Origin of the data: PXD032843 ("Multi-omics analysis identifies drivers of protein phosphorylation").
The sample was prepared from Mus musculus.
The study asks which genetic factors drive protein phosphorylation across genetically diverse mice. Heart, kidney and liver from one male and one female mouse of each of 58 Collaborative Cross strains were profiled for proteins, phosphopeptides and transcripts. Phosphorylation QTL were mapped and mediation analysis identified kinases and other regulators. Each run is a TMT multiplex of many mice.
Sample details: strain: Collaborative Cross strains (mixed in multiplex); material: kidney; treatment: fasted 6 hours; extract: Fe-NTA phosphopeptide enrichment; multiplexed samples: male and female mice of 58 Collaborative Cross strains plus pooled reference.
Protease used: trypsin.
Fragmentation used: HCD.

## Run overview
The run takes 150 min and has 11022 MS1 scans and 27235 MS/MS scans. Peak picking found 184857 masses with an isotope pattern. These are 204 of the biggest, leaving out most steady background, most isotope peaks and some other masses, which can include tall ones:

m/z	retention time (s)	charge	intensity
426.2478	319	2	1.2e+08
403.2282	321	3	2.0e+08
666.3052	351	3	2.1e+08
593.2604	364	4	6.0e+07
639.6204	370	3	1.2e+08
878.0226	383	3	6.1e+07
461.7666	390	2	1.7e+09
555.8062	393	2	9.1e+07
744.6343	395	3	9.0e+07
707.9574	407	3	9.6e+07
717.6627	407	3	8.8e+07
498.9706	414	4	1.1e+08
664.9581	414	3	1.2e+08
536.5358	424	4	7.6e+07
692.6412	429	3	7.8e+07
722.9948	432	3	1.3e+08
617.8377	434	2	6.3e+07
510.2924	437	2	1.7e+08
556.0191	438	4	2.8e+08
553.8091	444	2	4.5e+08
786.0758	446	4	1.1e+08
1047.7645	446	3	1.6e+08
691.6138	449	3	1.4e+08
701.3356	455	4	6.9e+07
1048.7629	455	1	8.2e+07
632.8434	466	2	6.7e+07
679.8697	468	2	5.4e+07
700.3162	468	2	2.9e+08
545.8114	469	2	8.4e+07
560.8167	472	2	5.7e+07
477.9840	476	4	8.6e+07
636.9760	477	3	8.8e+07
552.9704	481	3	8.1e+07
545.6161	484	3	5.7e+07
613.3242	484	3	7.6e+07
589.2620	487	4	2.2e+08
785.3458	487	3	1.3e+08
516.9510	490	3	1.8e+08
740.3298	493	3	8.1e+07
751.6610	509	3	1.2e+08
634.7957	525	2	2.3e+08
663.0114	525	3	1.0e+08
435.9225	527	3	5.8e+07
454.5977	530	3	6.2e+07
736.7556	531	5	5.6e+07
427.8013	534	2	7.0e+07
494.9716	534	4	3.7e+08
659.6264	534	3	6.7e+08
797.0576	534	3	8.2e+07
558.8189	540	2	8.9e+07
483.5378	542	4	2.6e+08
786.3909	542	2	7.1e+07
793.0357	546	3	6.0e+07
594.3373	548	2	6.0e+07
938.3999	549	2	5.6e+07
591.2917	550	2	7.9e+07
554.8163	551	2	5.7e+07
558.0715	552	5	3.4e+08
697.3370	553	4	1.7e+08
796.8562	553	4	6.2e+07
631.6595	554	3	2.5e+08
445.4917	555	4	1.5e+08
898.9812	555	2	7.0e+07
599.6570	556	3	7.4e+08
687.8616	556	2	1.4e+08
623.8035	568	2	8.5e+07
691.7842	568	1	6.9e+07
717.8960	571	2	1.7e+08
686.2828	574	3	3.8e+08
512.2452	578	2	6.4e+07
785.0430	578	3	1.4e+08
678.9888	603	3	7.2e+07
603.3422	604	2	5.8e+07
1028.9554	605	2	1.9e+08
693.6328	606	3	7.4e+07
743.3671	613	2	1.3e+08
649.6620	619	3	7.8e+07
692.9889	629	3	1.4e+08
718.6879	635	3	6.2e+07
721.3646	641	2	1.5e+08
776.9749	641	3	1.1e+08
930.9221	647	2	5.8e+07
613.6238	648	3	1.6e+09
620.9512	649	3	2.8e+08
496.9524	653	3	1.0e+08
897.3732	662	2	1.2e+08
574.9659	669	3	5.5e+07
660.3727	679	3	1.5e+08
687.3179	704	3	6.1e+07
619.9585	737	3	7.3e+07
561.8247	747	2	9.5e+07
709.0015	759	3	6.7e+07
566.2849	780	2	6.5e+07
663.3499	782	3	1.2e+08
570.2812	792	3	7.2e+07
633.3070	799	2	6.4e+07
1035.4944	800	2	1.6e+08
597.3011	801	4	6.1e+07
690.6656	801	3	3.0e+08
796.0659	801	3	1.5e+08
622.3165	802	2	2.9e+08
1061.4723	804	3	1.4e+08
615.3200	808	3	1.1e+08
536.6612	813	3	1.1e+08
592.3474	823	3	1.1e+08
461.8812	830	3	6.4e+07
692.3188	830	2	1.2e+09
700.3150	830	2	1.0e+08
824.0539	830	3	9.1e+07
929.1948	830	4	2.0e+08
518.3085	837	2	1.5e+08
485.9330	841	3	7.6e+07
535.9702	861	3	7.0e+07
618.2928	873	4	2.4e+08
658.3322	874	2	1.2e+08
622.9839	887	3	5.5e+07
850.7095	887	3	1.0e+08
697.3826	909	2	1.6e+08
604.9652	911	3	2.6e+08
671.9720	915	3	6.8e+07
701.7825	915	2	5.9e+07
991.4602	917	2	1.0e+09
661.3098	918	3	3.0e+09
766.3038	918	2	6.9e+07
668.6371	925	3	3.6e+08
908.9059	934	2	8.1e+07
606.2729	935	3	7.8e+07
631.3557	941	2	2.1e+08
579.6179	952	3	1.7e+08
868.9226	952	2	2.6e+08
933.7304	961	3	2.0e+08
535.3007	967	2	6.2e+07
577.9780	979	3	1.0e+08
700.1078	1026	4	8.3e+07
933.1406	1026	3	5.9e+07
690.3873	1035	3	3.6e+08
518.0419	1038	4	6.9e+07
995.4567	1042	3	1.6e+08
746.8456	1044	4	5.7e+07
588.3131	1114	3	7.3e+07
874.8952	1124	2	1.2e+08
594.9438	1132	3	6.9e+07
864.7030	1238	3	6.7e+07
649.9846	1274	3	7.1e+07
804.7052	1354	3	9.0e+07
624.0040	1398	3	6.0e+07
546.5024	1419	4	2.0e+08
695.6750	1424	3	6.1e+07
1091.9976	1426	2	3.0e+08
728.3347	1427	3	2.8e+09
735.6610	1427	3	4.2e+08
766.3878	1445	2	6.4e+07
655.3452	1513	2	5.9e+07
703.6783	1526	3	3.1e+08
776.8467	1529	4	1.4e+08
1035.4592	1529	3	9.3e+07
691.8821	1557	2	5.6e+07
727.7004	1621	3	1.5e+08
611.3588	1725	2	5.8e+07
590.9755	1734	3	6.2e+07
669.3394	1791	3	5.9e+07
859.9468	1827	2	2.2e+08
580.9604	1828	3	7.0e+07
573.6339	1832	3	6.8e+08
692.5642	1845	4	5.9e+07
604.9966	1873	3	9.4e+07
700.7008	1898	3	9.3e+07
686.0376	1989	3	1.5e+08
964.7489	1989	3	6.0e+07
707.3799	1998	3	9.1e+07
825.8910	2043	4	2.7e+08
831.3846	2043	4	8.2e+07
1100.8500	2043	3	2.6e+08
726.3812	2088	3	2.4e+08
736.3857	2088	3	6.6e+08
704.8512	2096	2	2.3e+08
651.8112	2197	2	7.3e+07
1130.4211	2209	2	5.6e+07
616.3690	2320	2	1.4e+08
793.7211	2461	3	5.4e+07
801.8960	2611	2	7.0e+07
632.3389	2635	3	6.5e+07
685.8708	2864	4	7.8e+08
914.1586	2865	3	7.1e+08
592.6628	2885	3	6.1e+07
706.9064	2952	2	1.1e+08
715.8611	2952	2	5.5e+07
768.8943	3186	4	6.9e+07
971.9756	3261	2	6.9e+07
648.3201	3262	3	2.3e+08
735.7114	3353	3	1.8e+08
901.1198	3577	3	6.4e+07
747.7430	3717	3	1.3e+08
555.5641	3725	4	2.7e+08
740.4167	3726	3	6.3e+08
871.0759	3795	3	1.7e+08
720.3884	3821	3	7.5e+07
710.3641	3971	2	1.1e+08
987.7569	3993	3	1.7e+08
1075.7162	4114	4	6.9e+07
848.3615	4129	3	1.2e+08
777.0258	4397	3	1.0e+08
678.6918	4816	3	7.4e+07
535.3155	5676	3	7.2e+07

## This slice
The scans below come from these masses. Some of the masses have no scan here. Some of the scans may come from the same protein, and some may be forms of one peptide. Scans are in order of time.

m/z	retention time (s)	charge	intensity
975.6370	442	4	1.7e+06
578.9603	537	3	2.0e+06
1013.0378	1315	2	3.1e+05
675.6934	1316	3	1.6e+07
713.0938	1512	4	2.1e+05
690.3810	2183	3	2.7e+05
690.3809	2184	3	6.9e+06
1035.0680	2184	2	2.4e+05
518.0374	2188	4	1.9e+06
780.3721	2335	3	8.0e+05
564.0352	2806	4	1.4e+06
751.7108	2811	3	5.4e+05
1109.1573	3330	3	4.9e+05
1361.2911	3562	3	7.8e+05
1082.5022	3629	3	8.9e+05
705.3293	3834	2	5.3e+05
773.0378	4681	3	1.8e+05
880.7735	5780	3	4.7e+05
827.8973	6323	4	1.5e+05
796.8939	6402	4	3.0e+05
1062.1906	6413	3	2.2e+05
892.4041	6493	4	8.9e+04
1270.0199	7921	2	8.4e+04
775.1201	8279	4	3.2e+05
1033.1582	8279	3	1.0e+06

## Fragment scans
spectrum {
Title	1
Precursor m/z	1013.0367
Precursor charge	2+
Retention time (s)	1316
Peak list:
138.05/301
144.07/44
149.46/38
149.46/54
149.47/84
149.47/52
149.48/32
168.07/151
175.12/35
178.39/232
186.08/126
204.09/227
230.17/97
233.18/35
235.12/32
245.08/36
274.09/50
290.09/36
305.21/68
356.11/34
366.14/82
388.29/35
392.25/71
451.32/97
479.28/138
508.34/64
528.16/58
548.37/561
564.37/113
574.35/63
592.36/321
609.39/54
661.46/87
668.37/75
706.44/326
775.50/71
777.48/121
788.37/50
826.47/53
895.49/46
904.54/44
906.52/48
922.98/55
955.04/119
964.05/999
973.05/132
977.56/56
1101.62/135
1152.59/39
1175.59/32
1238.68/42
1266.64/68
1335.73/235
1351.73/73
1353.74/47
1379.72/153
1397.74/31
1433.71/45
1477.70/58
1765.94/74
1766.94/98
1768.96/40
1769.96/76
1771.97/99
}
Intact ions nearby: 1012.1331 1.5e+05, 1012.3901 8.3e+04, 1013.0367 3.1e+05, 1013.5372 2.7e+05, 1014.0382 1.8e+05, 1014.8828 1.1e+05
Best hit: [TMTpro]-SSLPHS[Phospho]QENLPK[TMTpro]
Match probability: 99%
From: Interferon regulatory factor 3 (Irf3, P70671)
Annotation:
235.12 → int. PH
305.21 → cleaved tag
392.25 → b1
451.32 → y1
479.28 → b2
548.37 → y2
564.37 → a3
574.35 → b3-H2O
592.36 → b3
661.46 → y3
668.37 → y9-H3PO4²⁺
775.50 → y4
826.47 → b5
895.49 → b6-H3PO4
904.54 → y5
964.05 → parent-H3PO4²⁺
1101.62 → y7-H3PO4
1152.59 → b8-H3PO4
1238.68 → y8-H3PO4
1266.64 → b9-H3PO4
1335.73 → y9-H3PO4
1379.72 → b10-H3PO4
1433.71 → y9
1477.70 → b10

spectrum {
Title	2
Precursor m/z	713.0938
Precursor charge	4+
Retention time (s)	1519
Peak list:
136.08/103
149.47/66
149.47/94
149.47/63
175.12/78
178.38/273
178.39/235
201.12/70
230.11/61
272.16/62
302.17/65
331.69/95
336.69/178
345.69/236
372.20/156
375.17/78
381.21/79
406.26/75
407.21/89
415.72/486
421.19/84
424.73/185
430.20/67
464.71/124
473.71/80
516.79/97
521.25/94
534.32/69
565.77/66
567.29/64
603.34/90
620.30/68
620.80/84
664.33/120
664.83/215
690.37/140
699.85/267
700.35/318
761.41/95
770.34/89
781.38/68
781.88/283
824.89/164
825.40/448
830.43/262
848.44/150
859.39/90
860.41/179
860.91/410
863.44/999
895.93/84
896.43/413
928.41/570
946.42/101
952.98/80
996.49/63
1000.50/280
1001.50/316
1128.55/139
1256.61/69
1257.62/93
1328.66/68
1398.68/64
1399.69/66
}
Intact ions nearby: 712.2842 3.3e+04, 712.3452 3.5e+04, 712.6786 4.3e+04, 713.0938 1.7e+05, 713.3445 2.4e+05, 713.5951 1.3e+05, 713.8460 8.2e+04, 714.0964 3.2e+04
Best hit: [TMTpro]-TQS[Phospho]SASLAASYAAQQHPQAAASYR
Match probability: 95%
From: RNA-binding protein 14 (Rbm14, Q8C2Q3)
Annotation:
136.08 → immonium Y
175.12 → y1
201.12 → int. SL
230.11 → int. AAS
272.16 → int. ASL
406.26 → b1
407.21 → y3-H2O
521.25 → y14³⁺
534.32 → b2
567.29 → y5
603.34 → b3-H3PO4
664.33 → y12²⁺
690.37 → b4-H3PO4
699.85 → y13²⁺
700.35 → y13²⁺ M+1
761.41 → b5-H3PO4
770.34 → b4-H2O
781.38 → y14²⁺
824.89 → y15²⁺
848.44 → b6-H3PO4
859.39 → b5
860.41 → y16²⁺
863.44 → y8
895.93 → y17²⁺
928.41 → b6-H2O
946.42 → b6
1000.50 → y9
1001.50 → y9 M+1
1128.55 → y10
1256.61 → y11
1257.62 → y11 M+1
1398.68 → y13
1399.69 → y13 M+1

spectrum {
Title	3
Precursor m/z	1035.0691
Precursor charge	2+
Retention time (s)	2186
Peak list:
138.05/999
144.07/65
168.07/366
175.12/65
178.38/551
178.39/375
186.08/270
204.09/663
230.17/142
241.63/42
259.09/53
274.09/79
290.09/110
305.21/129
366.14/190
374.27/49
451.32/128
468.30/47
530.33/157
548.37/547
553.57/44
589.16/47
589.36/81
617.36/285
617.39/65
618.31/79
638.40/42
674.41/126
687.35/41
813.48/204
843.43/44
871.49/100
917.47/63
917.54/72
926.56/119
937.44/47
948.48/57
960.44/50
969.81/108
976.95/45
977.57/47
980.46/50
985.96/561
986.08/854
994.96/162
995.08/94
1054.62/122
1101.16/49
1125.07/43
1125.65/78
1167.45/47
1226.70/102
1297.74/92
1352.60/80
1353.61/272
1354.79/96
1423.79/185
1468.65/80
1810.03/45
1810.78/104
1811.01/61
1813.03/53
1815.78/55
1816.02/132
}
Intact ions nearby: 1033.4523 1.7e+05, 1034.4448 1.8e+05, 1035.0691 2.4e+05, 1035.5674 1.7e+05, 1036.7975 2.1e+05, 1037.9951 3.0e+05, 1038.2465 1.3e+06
Best hit: [TMTpro]-PQSPVIQATAGS[Phospho]PK[TMTpro]
Match probability: 99%
From: Brefeldin A-inhibited guanine nucleotide-exchange protein 2 (Arfgef2, A2A5R2)
Annotation:
305.21 → cleaved tag
374.27 → a1
451.32 → y1
530.33 → b2
548.37 → y2
589.36 → a3
617.36 → b3
617.39 → y3-H3PO4
674.41 → y4-H3PO4
813.48 → b5
843.43 → y5
917.54 → y7-H3PO4
926.56 → b6
986.08 → parent-H3PO4²⁺
1054.62 → b7
1125.65 → b8
1226.70 → b9
1297.74 → b10
1423.79 → b12-H3PO4

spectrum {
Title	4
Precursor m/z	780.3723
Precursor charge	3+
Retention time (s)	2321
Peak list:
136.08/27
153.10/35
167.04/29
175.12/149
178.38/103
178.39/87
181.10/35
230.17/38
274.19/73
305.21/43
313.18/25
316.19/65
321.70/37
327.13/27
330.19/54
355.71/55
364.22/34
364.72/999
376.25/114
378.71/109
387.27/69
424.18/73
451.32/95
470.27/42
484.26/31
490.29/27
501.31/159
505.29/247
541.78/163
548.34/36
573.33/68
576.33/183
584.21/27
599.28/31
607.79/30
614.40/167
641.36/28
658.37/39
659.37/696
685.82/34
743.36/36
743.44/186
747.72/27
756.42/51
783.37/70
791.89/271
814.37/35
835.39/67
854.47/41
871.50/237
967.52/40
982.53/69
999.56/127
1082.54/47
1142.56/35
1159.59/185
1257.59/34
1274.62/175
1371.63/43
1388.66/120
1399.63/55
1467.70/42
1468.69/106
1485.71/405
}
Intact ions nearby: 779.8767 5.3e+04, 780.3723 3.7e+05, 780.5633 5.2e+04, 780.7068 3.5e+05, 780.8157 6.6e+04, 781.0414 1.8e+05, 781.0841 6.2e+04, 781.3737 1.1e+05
Best hit: [TMTpro]-AEAT[Phospho]PPNDC[Carbamidomethyl]QQELNLVR
Match probability: 99%
From: AP-4 complex accessory subunit Tepsin (Tepsin, Q3U3N6)
Annotation:
175.12 → y1
274.19 → y2
305.21 → cleaved tag
327.13 → int. PND
376.25 → b1
387.27 → y3
424.18 → int. PPND
470.27 → int. ELNL
501.31 → y4
505.29 → b2
548.34 → a3
576.33 → b3
584.21 → int. PPNDC[Carbamidomethyl]
614.40 → y5
659.37 → b4-H3PO4
743.36 → y12²⁺
743.44 → y6
756.42 → b5-H3PO4
783.37 → y13-NH3²⁺
791.89 → y13²⁺
854.47 → y7-NH3
871.50 → y7
967.52 → b7-H3PO4
982.53 → y8-NH3
999.56 → y8
1082.54 → b8-H3PO4
1142.56 → y9-NH3
1159.59 → y9
1257.59 → y10-NH3
1274.62 → y10
1371.63 → y11-NH3
1388.66 → y11
1467.70 → y12-H2O
1468.69 → y12-NH3
1485.71 → y12

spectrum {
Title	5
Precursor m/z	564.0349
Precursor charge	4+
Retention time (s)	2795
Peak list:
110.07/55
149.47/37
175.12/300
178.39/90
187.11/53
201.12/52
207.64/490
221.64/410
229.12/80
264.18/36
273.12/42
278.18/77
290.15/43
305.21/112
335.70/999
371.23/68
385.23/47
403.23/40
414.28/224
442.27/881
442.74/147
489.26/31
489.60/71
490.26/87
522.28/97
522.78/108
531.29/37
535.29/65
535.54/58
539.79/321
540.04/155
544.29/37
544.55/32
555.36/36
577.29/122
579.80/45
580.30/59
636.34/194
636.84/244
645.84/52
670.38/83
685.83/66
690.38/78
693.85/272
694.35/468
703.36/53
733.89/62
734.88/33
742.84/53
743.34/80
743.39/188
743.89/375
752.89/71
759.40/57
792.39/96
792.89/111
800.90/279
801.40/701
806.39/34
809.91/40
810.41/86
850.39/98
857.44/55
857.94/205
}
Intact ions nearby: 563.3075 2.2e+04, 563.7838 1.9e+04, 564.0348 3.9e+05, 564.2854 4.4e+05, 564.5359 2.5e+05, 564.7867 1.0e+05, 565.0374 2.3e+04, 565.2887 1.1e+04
Best hit: [TMTpro]-HLDVDLDRQS[Phospho]LSSIDR
Match probability: 99%
From: Brefeldin A-inhibited guanine nucleotide-exchange protein 2 (Arfgef2, A2A5R2)
Annotation:
110.07 → immonium H
175.12 → y1
201.12 → int. LS
221.64 → b1²⁺
229.12 → int. LD
273.12 → y2-NH3
278.18 → b2²⁺
290.15 → y2
305.21 → cleaved tag
335.70 → b3²⁺
385.23 → b4²⁺
403.23 → y3
414.28 → a1
442.27 → b1
442.74 → b5²⁺
490.26 → y4
522.28 → y9-H3PO4²⁺
522.78 → y9-H3PO4²⁺ M+1
555.36 → b2
577.29 → y5
579.80 → y10-H3PO4²⁺
580.30 → y10-H3PO4²⁺ M+1
636.34 → y11-H3PO4²⁺
636.84 → y11-H3PO4²⁺ M+1
670.38 → b3
690.38 → y6
693.85 → y12-H3PO4²⁺
742.84 → y12²⁺
743.34 → y12²⁺ M+1
743.39 → y13-H3PO4²⁺
759.40 → y7-H3PO4
800.90 → y14-H3PO4²⁺
857.44 → y15-H3PO4²⁺

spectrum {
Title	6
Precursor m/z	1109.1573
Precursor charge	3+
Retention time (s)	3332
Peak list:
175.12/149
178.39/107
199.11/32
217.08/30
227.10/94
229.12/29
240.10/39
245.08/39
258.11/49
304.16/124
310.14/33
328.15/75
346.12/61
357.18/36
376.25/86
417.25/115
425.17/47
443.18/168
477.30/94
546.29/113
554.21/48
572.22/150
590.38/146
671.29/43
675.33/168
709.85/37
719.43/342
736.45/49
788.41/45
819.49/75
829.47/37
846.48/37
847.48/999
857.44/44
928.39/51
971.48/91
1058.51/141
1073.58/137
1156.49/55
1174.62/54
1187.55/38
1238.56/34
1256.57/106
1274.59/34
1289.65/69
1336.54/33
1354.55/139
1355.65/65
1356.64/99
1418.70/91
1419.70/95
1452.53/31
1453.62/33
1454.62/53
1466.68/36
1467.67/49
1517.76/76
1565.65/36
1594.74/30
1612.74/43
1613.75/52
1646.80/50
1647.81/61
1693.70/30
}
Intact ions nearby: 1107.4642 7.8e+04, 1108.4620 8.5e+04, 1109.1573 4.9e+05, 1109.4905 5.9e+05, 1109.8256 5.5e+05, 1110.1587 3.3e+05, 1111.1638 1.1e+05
Best hit: [TMTpro]-ATLEQPETDEVEQVS[Phospho]ESNS[Phospho]IEELER
Match probability: 98%
From: STE20-like serine/threonine-protein kinase (Slk, O54988)
Annotation:
175.12 → y1
199.11 → int. PE-CO
217.08 → int. TD
227.10 → int. PE
229.12 → int. EV
240.10 → int. EQ-H2O
245.08 → int. DE
258.11 → int. EQ
304.16 → y2
310.14 → int. PET-H2O
328.15 → int. PET
346.12 → int. ETD
357.18 → int. VEQ
376.25 → b1
417.25 → y3
443.18 → int. PETD
477.30 → b2
546.29 → y4
572.22 → int. PETDE
590.38 → b3
671.29 → int. PETDEV
675.33 → y5
719.43 → b4
788.41 → y6
819.49 → a5
829.47 → b5-H2O
847.48 → b5
857.44 → y7-H3PO4
971.48 → y8-H3PO4
1058.51 → y9-H3PO4
1073.58 → b7
1156.49 → y9
1174.62 → b8
1187.55 → y10-H3PO4
1289.65 → b9
1354.55 → y11-H3PO4
1418.70 → b10
1419.70 → b10 M+1
1452.53 → y11
1453.62 → y12-H3PO4
1454.62 → y12-H3PO4 M+1
1517.76 → b11
1646.80 → b12
1647.81 → b12 M+1

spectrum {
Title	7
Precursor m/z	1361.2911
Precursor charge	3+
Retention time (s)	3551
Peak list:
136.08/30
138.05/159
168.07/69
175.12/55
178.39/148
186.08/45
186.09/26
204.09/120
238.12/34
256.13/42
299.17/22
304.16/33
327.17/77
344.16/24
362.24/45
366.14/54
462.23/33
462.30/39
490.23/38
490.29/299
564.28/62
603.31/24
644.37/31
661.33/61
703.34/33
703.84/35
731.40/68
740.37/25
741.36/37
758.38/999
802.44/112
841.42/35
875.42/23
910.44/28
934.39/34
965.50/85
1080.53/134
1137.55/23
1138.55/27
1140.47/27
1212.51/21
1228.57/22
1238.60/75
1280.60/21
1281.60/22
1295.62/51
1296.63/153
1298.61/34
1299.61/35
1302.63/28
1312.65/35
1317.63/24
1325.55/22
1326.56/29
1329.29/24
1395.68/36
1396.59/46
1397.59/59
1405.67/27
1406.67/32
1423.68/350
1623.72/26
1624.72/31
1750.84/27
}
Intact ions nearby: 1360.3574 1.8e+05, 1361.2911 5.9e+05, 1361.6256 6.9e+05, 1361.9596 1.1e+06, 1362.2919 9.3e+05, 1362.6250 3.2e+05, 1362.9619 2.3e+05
Best hit: [TMTpro]-GQPGSAYDGTGQPSAAYLSMSQGAVANANST[Phospho]PPPYER
Match probability: 90%
Also possible: [TMTpro]-GQPGSAYDGTGQPSAAYLSMSQGAVANANS[Phospho]TPPPYER (confidence 10%)
From: RNA-binding protein 14 (Rbm14, Q8C2Q3)
Annotation under the best match:
136.08 → immonium Y
175.12 → y1
186.09 → int. GQ
238.12 → int. PSA-H2O
256.13 → int. PSA
299.17 → int. GAVA
304.16 → y2
327.17 → int. PSAA
344.16 → int. GTGQ
362.24 → b1
462.30 → a2
490.23 → int. PSAAY
490.29 → b2
564.28 → y4
603.31 → int. PSAAYL
644.37 → b4
661.33 → y5
731.40 → b5
740.37 → y6-H2O
741.36 → y6-NH3
758.38 → y6
802.44 → b6
841.42 → y7-H3PO4
965.50 → b7
1080.53 → b8
1137.55 → b9
1138.55 → b9 M+1
1140.47 → y9
1238.60 → b10
1295.62 → b11
1298.61 → y12-H3PO4
1299.61 → y12-H3PO4 M+1
1325.55 → y11
1326.56 → y11 M+1
1395.68 → a12
1396.59 → y12
1397.59 → y12 M+1
1405.67 → b12-H2O
1406.67 → b12-H2O M+1
1423.68 → b12
1623.72 → y15
1624.72 → y15 M+1

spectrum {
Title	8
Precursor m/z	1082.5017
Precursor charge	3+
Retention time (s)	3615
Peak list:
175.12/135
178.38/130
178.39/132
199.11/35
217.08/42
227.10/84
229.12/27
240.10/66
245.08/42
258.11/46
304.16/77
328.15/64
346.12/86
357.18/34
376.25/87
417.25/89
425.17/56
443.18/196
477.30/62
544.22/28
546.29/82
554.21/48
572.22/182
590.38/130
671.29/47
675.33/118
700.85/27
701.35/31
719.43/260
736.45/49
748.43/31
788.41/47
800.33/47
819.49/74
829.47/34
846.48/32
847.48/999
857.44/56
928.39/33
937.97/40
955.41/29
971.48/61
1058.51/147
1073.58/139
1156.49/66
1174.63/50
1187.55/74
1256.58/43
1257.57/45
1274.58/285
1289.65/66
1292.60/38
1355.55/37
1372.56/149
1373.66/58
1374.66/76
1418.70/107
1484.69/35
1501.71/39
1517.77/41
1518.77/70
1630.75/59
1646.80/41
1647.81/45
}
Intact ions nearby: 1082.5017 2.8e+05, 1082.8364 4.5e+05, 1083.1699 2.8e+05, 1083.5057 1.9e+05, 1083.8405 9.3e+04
Compared with scan 6, this peptide measures about 79.97 Da lighter. Recurring here: scan 6's b12, y1, y2, y3, y4, y5, y6 and y9. Shifted by that mass: that scan's y11 to 1372.56.
Best hit: [TMTpro]-ATLEQPETDEVEQVSESNS[Phospho]IEELER
Match probability: 99%
From: STE20-like serine/threonine-protein kinase (Slk, O54988)
Annotation:
175.12 → y1
199.11 → int. PE-CO
217.08 → int. TD
227.10 → int. PE
229.12 → int. EV
240.10 → int. EQ-H2O
245.08 → int. DE
258.11 → int. EQ
304.16 → y2
328.15 → int. PET
346.12 → int. ETD
357.18 → int. VEQ
376.25 → b1
417.25 → y3
443.18 → int. PETD
477.30 → b2
546.29 → y4
572.22 → int. PETDE
590.38 → b3
671.29 → int. PETDEV
675.33 → y5
719.43 → b4
788.41 → y6
819.49 → a5
829.47 → b5-H2O
847.48 → b5
857.44 → y7-H3PO4
955.41 → y7
971.48 → y8-H3PO4
1058.51 → y9-H3PO4
1073.58 → b7
1156.49 → y9
1174.63 → b8
1187.55 → y10-H3PO4
1274.58 → y11-H3PO4
1289.65 → b9
1372.56 → y11
1373.66 → y12-H3PO4
1374.66 → y12-H3PO4 M+1
1418.70 → b10
1501.71 → y13-H3PO4
1517.77 → b11
1518.77 → b11 M+1
1630.75 → y14-H3PO4
1646.80 → b12
1647.81 → b12 M+1

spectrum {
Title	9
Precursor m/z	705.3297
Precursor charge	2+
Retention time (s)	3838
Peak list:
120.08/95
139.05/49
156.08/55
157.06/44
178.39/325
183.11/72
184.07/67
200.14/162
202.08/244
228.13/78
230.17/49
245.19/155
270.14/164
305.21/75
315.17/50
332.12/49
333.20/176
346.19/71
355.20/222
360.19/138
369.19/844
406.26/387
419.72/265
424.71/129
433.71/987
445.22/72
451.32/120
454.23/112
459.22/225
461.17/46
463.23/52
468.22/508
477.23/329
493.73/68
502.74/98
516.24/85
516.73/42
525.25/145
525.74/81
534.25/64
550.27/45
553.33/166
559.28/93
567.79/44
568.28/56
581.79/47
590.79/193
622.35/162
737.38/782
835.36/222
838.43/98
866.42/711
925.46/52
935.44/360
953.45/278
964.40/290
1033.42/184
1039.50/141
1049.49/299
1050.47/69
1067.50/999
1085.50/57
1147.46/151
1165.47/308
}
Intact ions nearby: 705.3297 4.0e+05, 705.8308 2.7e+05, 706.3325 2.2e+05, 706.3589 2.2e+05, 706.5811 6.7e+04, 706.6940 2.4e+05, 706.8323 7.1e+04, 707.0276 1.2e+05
Best hit: [TMTpro]-TFS[Phospho]DESNIL
Match probability: 99%
From: Phospholipid-transporting ATPase 11C (Atp11c, Q9QZW0)
Annotation:
120.08 → immonium F
245.19 → y2
305.21 → cleaved tag
315.17 → int. SNI
406.26 → b1
553.33 → b2
622.35 → b3-H3PO4
737.38 → b4-H3PO4
835.36 → b4
866.42 → b5-H3PO4
953.45 → b6-H3PO4
964.40 → b5
1033.42 → b6-H2O
1067.50 → b7-H3PO4
1147.46 → b7-H2O
1165.47 → b7

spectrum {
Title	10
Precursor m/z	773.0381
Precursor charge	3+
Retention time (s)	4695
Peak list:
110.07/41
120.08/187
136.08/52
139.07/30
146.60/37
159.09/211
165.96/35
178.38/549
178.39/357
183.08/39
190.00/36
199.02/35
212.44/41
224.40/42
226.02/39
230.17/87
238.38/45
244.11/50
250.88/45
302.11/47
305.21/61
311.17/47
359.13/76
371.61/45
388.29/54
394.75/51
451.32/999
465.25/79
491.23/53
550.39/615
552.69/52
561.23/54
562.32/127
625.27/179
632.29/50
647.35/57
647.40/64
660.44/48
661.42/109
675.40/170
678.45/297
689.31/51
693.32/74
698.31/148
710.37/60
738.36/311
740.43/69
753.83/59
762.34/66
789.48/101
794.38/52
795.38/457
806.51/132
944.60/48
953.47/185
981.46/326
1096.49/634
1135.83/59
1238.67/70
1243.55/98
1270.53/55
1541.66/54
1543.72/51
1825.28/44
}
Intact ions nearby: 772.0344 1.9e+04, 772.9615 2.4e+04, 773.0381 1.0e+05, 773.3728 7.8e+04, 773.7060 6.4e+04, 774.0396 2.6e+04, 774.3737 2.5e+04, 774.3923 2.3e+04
Best hit: [TMTpro]-C[Carbamidomethyl]C[Carbamidomethyl]LGWDFS[Phospho]TQQVK[TMTpro]
Match probability: 75%
Also possible: [TMTpro]-C[Carbamidomethyl]C[Carbamidomethyl]LGWDFST[Phospho]QQVK[TMTpro] (confidence 25%)
From: Xylulose kinase (Xylb, Q3TNA1)
Annotation under the best match:
120.08 → immonium F
159.09 → immonium W
244.11 → int. GW
302.11 → int. WD
305.21 → cleaved tag
359.13 → int. GWD
451.32 → y1
465.25 → b1
550.39 → y2
625.27 → b2
660.44 → y3-H2O
661.42 → y3-NH3
678.45 → y3
710.37 → a3
738.36 → b3
789.48 → y4-NH3
795.38 → b4
806.51 → y4
953.47 → a5
981.46 → b5
1096.49 → b6
1238.67 → y8-H3PO4
1243.55 → b7

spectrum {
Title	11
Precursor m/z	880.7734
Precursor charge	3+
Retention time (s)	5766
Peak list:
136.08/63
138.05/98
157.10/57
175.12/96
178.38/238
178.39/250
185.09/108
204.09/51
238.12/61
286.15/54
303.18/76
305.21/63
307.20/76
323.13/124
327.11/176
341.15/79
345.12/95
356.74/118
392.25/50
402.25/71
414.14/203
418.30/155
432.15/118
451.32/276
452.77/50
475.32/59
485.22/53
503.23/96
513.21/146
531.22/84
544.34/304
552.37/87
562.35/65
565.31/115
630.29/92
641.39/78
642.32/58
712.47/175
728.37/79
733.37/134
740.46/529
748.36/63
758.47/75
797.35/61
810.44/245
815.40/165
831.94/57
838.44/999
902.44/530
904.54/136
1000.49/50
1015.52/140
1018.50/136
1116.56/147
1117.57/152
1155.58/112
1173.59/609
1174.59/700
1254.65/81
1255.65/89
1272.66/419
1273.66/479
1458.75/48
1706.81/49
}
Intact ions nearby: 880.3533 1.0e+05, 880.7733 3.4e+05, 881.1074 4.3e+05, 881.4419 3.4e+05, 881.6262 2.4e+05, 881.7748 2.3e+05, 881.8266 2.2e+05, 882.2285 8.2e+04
Best hit: [TMTpro]-LGS[Phospho]PVPSC[Carbamidomethyl]SVVGTISSYYVQR
Match probability: 99%
From: Xylulose kinase (Xylb, Q3TNA1)
Annotation:
136.08 → immonium Y
157.10 → int. VG
175.12 → y1
185.09 → int. PS
286.15 → y2-NH3
303.18 → y2
305.21 → cleaved tag
327.11 → int. PSC[Carbamidomethyl]-H2O
345.12 → int. PSC[Carbamidomethyl]
402.25 → y3
418.30 → b1
432.15 → int. PSC[Carbamidomethyl]S
475.32 → b2
531.22 → int. PSC[Carbamidomethyl]SV
544.34 → b3-H3PO4
565.31 → y4
630.29 → int. PSC[Carbamidomethyl]SVV
641.39 → b4-H3PO4
642.32 → b3
728.37 → y5
740.46 → b5-H3PO4
810.44 → a5
815.40 → y6
838.44 → b5
902.44 → y7
1015.52 → y8
1116.56 → y9
1117.57 → y9 M+1
1155.58 → y10-H2O
1173.59 → y10
1174.59 → y10 M+1
1254.65 → y11-H2O
1255.65 → y11-H2O M+1
1272.66 → y11
1273.66 → y11 M+1
1458.75 → y13

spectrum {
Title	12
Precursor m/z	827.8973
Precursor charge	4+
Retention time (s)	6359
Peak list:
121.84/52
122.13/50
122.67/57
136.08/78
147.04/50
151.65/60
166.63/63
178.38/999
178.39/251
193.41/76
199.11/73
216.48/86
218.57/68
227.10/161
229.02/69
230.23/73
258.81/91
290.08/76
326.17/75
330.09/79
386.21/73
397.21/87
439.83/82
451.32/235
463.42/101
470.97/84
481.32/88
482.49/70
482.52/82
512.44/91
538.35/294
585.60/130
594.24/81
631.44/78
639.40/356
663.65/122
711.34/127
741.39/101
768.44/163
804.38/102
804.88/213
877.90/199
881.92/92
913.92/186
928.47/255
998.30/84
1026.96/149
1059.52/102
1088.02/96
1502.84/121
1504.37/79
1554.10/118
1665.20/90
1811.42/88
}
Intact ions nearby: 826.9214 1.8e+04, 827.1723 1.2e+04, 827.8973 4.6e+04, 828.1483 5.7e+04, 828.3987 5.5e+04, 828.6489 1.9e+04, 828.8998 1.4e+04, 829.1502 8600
Best hit: [TMTpro]-RDSFIGT[Phospho]PYWM[Oxidation]APEVVMC[Carbamidomethyl]ETSK[TMTpro]
Match probability: 60%
Also possible: [TMTpro]-RDSFIGTPY[Phospho]WM[Oxidation]APEVVMC[Carbamidomethyl]ETSK[TMTpro] (confidence 25%)
From: STE20-like serine/threonine-protein kinase (Slk, O54988)
Annotation under the best match:
136.08 → immonium Y
326.17 → int. PEV
397.21 → b4-NH3²⁺
451.32 → y1
538.35 → y2
594.24 → int. PYWM[Oxidation]
639.40 → y3
711.34 → b9²⁺
768.44 → y4
804.38 → b10²⁺
877.90 → b11²⁺
928.47 → y5
1059.52 → y6

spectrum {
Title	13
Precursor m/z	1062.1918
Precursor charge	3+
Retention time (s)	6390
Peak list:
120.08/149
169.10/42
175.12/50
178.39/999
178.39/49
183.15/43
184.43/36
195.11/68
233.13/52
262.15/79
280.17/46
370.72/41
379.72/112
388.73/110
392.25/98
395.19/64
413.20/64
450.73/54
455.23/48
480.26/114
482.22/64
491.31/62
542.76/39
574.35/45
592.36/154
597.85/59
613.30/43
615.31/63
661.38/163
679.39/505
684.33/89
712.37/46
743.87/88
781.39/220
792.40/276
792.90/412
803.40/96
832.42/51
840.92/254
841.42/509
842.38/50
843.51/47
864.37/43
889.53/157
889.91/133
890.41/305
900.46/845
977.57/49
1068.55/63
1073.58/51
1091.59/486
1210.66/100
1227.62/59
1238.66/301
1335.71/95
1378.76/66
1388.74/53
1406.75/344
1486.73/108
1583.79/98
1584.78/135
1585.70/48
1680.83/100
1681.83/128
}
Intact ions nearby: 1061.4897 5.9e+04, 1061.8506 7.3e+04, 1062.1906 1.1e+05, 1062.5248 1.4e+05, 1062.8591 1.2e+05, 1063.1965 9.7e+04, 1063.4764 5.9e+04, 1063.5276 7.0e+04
Best hit: [TMTpro]-SVTSPISDFPAPPPYSAVS[Phospho]PPPEAFSR
Match probability: 95%
From: Synaptopodin-2 (Synpo2, Q91YE8)
Annotation:
120.08 → immonium F
169.10 → int. PA
175.12 → y1
195.11 → int. PP
262.15 → y2
392.25 → b1
395.19 → int. PPEA
413.20 → int. PISD
450.73 → y8²⁺
455.23 → int. PPPY
480.26 → y4
491.31 → b2
574.35 → b3-H2O
592.36 → b3
613.30 → int. PPPYSA
615.31 → int. PPYSAV
661.38 → b4-H2O
679.39 → b4
743.87 → y14-H3PO4²⁺
792.40 → y15-H3PO4²⁺
792.90 → y15-H3PO4²⁺ M+1
803.40 → y7
840.92 → y16-H3PO4²⁺
841.42 → y16-H3PO4²⁺ M+1
889.53 → b6
889.91 → y16²⁺
900.46 → y8
1068.55 → y10-H3PO4
1073.58 → b8-H2O
1091.59 → b8
1210.66 → a9
1238.66 → b9
1335.71 → b10
1378.76 → a11
1388.74 → b11-H2O
1406.75 → b11
1486.73 → y14-H3PO4
1583.79 → y15-H3PO4
1584.78 → y15-H3PO4 M+1
1680.83 → y16-H3PO4
1681.83 → y16-H3PO4 M+1

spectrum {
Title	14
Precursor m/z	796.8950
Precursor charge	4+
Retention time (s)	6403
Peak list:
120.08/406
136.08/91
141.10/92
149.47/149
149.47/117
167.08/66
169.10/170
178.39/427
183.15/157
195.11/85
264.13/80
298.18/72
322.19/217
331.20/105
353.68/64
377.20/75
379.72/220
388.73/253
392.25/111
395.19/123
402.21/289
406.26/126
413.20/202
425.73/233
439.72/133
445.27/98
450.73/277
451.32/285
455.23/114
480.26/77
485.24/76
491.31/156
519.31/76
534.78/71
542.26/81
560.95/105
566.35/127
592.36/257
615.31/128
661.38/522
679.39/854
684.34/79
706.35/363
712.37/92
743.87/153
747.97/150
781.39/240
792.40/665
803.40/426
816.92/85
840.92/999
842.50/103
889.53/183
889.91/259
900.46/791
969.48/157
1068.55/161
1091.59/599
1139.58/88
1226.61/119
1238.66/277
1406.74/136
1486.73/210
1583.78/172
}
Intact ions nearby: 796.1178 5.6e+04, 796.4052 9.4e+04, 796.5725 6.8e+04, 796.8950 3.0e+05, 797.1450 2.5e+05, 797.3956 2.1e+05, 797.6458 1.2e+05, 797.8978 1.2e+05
Same neutral mass as scan 13, in a different charge state and at about the same time. Shared peaks include scan 13's b8, b9, b11, y4, y7, y8, y8²⁺ and y16²⁺.
Best hit: [TMTpro]-SVTSPISDFPAPPPYSAVS[Phospho]PPPEAFSR
Match probability: 99%
From: Synaptopodin-2 (Synpo2, Q91YE8)
Annotation:
120.08 → immonium F
136.08 → immonium Y
141.10 → int. PA-CO
169.10 → int. PA
195.11 → int. PP
298.18 → int. SPI
353.68 → y6²⁺
392.25 → b1
395.19 → int. PPEA
402.21 → y7²⁺
413.20 → int. PISD
450.73 → y8²⁺
455.23 → int. PPPY
480.26 → y4
485.24 → y9-H3PO4²⁺
491.31 → b2
534.78 → y10-H3PO4²⁺
542.26 → int. PPPYS
592.36 → b3
615.31 → int. PPYSAV
661.38 → b4-H2O
679.39 → b4
706.35 → y6
743.87 → y14-H3PO4²⁺
792.40 → parent-H2O⁴⁺
803.40 → y7
840.92 → y16-H3PO4²⁺
889.53 → b6
889.91 → y16²⁺
900.46 → y8
969.48 → y9-H3PO4
1068.55 → y10-H3PO4
1091.59 → b8
1139.58 → y11-H3PO4
1226.61 → y12-H3PO4
1238.66 → b9
1406.74 → b11
1486.73 → y14-H3PO4
1583.78 → y15-H3PO4

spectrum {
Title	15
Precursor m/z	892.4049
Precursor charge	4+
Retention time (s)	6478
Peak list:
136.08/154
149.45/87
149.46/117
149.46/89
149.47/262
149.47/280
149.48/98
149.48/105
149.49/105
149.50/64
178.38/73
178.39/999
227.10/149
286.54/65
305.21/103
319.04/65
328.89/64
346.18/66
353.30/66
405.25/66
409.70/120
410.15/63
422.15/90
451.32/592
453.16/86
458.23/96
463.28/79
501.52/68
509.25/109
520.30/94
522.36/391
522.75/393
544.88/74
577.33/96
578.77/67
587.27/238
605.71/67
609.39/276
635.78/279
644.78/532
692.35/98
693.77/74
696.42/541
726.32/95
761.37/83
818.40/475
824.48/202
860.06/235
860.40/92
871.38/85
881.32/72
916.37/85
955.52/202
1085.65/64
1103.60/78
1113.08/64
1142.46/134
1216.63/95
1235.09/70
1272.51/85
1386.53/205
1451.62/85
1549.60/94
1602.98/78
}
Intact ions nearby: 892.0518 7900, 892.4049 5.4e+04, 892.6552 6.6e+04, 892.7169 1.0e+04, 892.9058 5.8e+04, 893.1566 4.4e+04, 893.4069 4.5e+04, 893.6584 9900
Best hit: [TMTpro]-GTGGDS[Phospho]GPEEDYLSLGAEAC[Carbamidomethyl]NFMQSSAK[TMTpro]
Match probability: 99%
From: Synaptopodin-2 (Synpo2, Q91YE8)
Annotation:
136.08 → immonium Y
305.21 → cleaved tag
422.15 → int. C[Carbamidomethyl]NF
451.32 → y1
463.28 → b2
520.30 → b3
522.36 → y2
577.33 → b4
609.39 → y3
692.35 → b5
696.42 → y4
761.37 → b6-H3PO4
818.40 → b7-H3PO4
824.48 → y5
916.37 → b7
955.52 → y6
1142.46 → b9
1216.63 → y8
1386.53 → b11
1451.62 → b12-H3PO4
1549.60 → b12

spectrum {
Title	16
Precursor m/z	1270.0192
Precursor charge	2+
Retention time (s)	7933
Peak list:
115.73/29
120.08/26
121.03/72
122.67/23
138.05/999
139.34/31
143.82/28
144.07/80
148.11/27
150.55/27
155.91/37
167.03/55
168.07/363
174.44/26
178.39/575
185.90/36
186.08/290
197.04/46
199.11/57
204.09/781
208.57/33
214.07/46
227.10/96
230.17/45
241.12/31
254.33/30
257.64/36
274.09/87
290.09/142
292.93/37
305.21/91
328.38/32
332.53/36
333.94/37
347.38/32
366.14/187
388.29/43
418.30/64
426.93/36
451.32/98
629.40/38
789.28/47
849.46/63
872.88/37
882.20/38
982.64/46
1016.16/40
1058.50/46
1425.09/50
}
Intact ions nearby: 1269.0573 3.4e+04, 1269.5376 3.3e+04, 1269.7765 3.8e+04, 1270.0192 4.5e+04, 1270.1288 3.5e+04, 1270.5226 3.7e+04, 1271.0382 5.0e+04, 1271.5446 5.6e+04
Best hit: none found

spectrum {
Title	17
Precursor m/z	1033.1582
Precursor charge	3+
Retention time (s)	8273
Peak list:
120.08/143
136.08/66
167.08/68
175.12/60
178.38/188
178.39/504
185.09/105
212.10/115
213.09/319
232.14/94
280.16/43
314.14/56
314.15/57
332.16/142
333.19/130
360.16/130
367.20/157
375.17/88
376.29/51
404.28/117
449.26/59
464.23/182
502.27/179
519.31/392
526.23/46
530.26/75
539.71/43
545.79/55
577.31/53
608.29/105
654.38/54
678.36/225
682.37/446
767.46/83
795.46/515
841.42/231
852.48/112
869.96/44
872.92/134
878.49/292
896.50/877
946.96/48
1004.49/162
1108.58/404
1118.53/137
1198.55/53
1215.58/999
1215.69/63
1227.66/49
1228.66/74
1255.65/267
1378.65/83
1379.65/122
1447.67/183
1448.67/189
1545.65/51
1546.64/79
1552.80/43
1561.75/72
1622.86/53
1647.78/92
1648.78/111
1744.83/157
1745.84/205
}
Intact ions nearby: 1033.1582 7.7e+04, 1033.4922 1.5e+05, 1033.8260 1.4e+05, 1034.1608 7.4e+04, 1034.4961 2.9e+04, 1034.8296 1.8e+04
Best hit: [TMTpro]-VDYLTPDFPSLS[Phospho]YPNYYTLMTGR
Match probability: 95%
From: Glycerophosphocholine cholinephosphodiesterase ENPP6 (Enpp6, Q8BGN3)
Annotation:
120.08 → immonium F
136.08 → immonium Y
167.08 → int. PS-H2O
175.12 → y1
185.09 → int. PS
212.10 → int. PN
213.09 → int. PD
232.14 → y2
314.14 → int. TPD
314.15 → int. FPS-H2O
332.16 → int. FPS
333.19 → y3
360.16 → int. PDF
375.17 → int. YPN
376.29 → a1
404.28 → b1
464.23 → y4
519.31 → b2
577.31 → y5
608.29 → y10²⁺
654.38 → a3
678.36 → y6
682.37 → b3
767.46 → a4
795.46 → b4
841.42 → y7
872.92 → y15-H3PO4²⁺
878.49 → b5-H2O
896.50 → b5
1004.49 → y8
1108.58 → b7
1118.53 → y9
1198.55 → y10-NH3
1215.58 → y10
1227.66 → a8
1255.65 → b8
1378.65 → y11
1379.65 → y11 M+1
1447.67 → y12-H3PO4
1448.67 → y12-H3PO4 M+1
1545.65 → y12
1546.64 → y12 M+1
1647.78 → y14-H3PO4
1648.78 → y14-H3PO4 M+1
1744.83 → y15-H3PO4
1745.84 → y15-H3PO4 M+1

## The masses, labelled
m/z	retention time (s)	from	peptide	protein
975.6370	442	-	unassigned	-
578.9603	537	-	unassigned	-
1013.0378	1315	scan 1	[TMTpro]-SSLPHS[Phospho]QENLPK[TMTpro]	Irf3
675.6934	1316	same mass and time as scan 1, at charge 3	[TMTpro]-SSLPHS[Phospho]QENLPK[TMTpro]	Irf3
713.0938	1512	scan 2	[TMTpro]-TQS[Phospho]SASLAASYAAQQHPQAAASYR	Rbm14
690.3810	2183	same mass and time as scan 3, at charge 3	[TMTpro]-PQSPVIQATAGS[Phospho]PK[TMTpro]	Arfgef2
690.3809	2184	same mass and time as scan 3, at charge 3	[TMTpro]-PQSPVIQATAGS[Phospho]PK[TMTpro]	Arfgef2
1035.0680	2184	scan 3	[TMTpro]-PQSPVIQATAGS[Phospho]PK[TMTpro]	Arfgef2
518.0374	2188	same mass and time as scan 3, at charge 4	[TMTpro]-PQSPVIQATAGS[Phospho]PK[TMTpro]	Arfgef2
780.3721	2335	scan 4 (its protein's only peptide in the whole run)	[TMTpro]-AEAT[Phospho]PPNDC[Carbamidomethyl]QQELNLVR	Tepsin (rests on one peptide)
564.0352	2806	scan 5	[TMTpro]-HLDVDLDRQS[Phospho]LSSIDR	Arfgef2
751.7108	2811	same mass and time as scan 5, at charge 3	[TMTpro]-HLDVDLDRQS[Phospho]LSSIDR	Arfgef2
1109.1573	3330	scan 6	[TMTpro]-ATLEQPETDEVEQVS[Phospho]ESNS[Phospho]IEELER	Slk
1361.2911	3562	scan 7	[TMTpro]-GQPGSAYDGTGQPSAAYLSMSQGAVANANST[Phospho]PPPYER (site uncertain)	Rbm14
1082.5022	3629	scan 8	[TMTpro]-ATLEQPETDEVEQVSESNS[Phospho]IEELER	Slk
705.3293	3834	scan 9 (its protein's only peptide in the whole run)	[TMTpro]-TFS[Phospho]DESNIL	Atp11c (rests on one peptide)
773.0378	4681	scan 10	[TMTpro]-C[Carbamidomethyl]C[Carbamidomethyl]LGWDFS[Phospho]TQQVK[TMTpro] (site uncertain)	Xylb
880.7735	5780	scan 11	[TMTpro]-LGS[Phospho]PVPSC[Carbamidomethyl]SVVGTISSYYVQR	Xylb
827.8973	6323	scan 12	[TMTpro]-RDSFIGT[Phospho]PYWM[Oxidation]APEVVMC[Carbamidomethyl]ETSK[TMTpro] (site uncertain)	Slk
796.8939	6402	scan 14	[TMTpro]-SVTSPISDFPAPPPYSAVS[Phospho]PPPEAFSR	Synpo2
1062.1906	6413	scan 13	[TMTpro]-SVTSPISDFPAPPPYSAVS[Phospho]PPPEAFSR	Synpo2
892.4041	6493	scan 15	[TMTpro]-GTGGDS[Phospho]GPEEDYLSLGAEAC[Carbamidomethyl]NFMQSSAK[TMTpro]	Synpo2
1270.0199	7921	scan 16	unassigned	-
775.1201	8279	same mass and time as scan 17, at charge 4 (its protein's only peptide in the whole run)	[TMTpro]-VDYLTPDFPSLS[Phospho]YPNYYTLMTGR	Enpp6 (rests on one peptide)
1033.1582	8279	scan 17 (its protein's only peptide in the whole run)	[TMTpro]-VDYLTPDFPSLS[Phospho]YPNYYTLMTGR	Enpp6 (rests on one peptide)

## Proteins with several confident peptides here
- Scans 2 and 7: 2 peptides of RNA-binding protein 14 (Rbm14, Q8C2Q3). These scans cover residues 518-578 of its 669 residues.
- Scans 3 and 5: 2 peptides of Brefeldin A-inhibited guanine nucleotide-exchange protein 2 (Arfgef2, A2A5R2). These scans cover residues 216-229 and 1509-1524 of its 1792 residues.
- Scans 6, 8 and 12: 2 peptides of STE20-like serine/threonine-protein kinase (Slk, O54988). These scans cover residues 187-208 and 629-653 of its 1233 residues.
- Scans 10 and 11: 2 peptides of Xylulose kinase (Xylb, Q3TNA1). These scans cover residues 24-36 and 260-280 of its 551 residues.
- Scans 13, 14 and 15: 2 peptides of Synaptopodin-2 (Synpo2, Q91YE8). These scans cover residues 600-626 and 714-741 of its 1087 residues.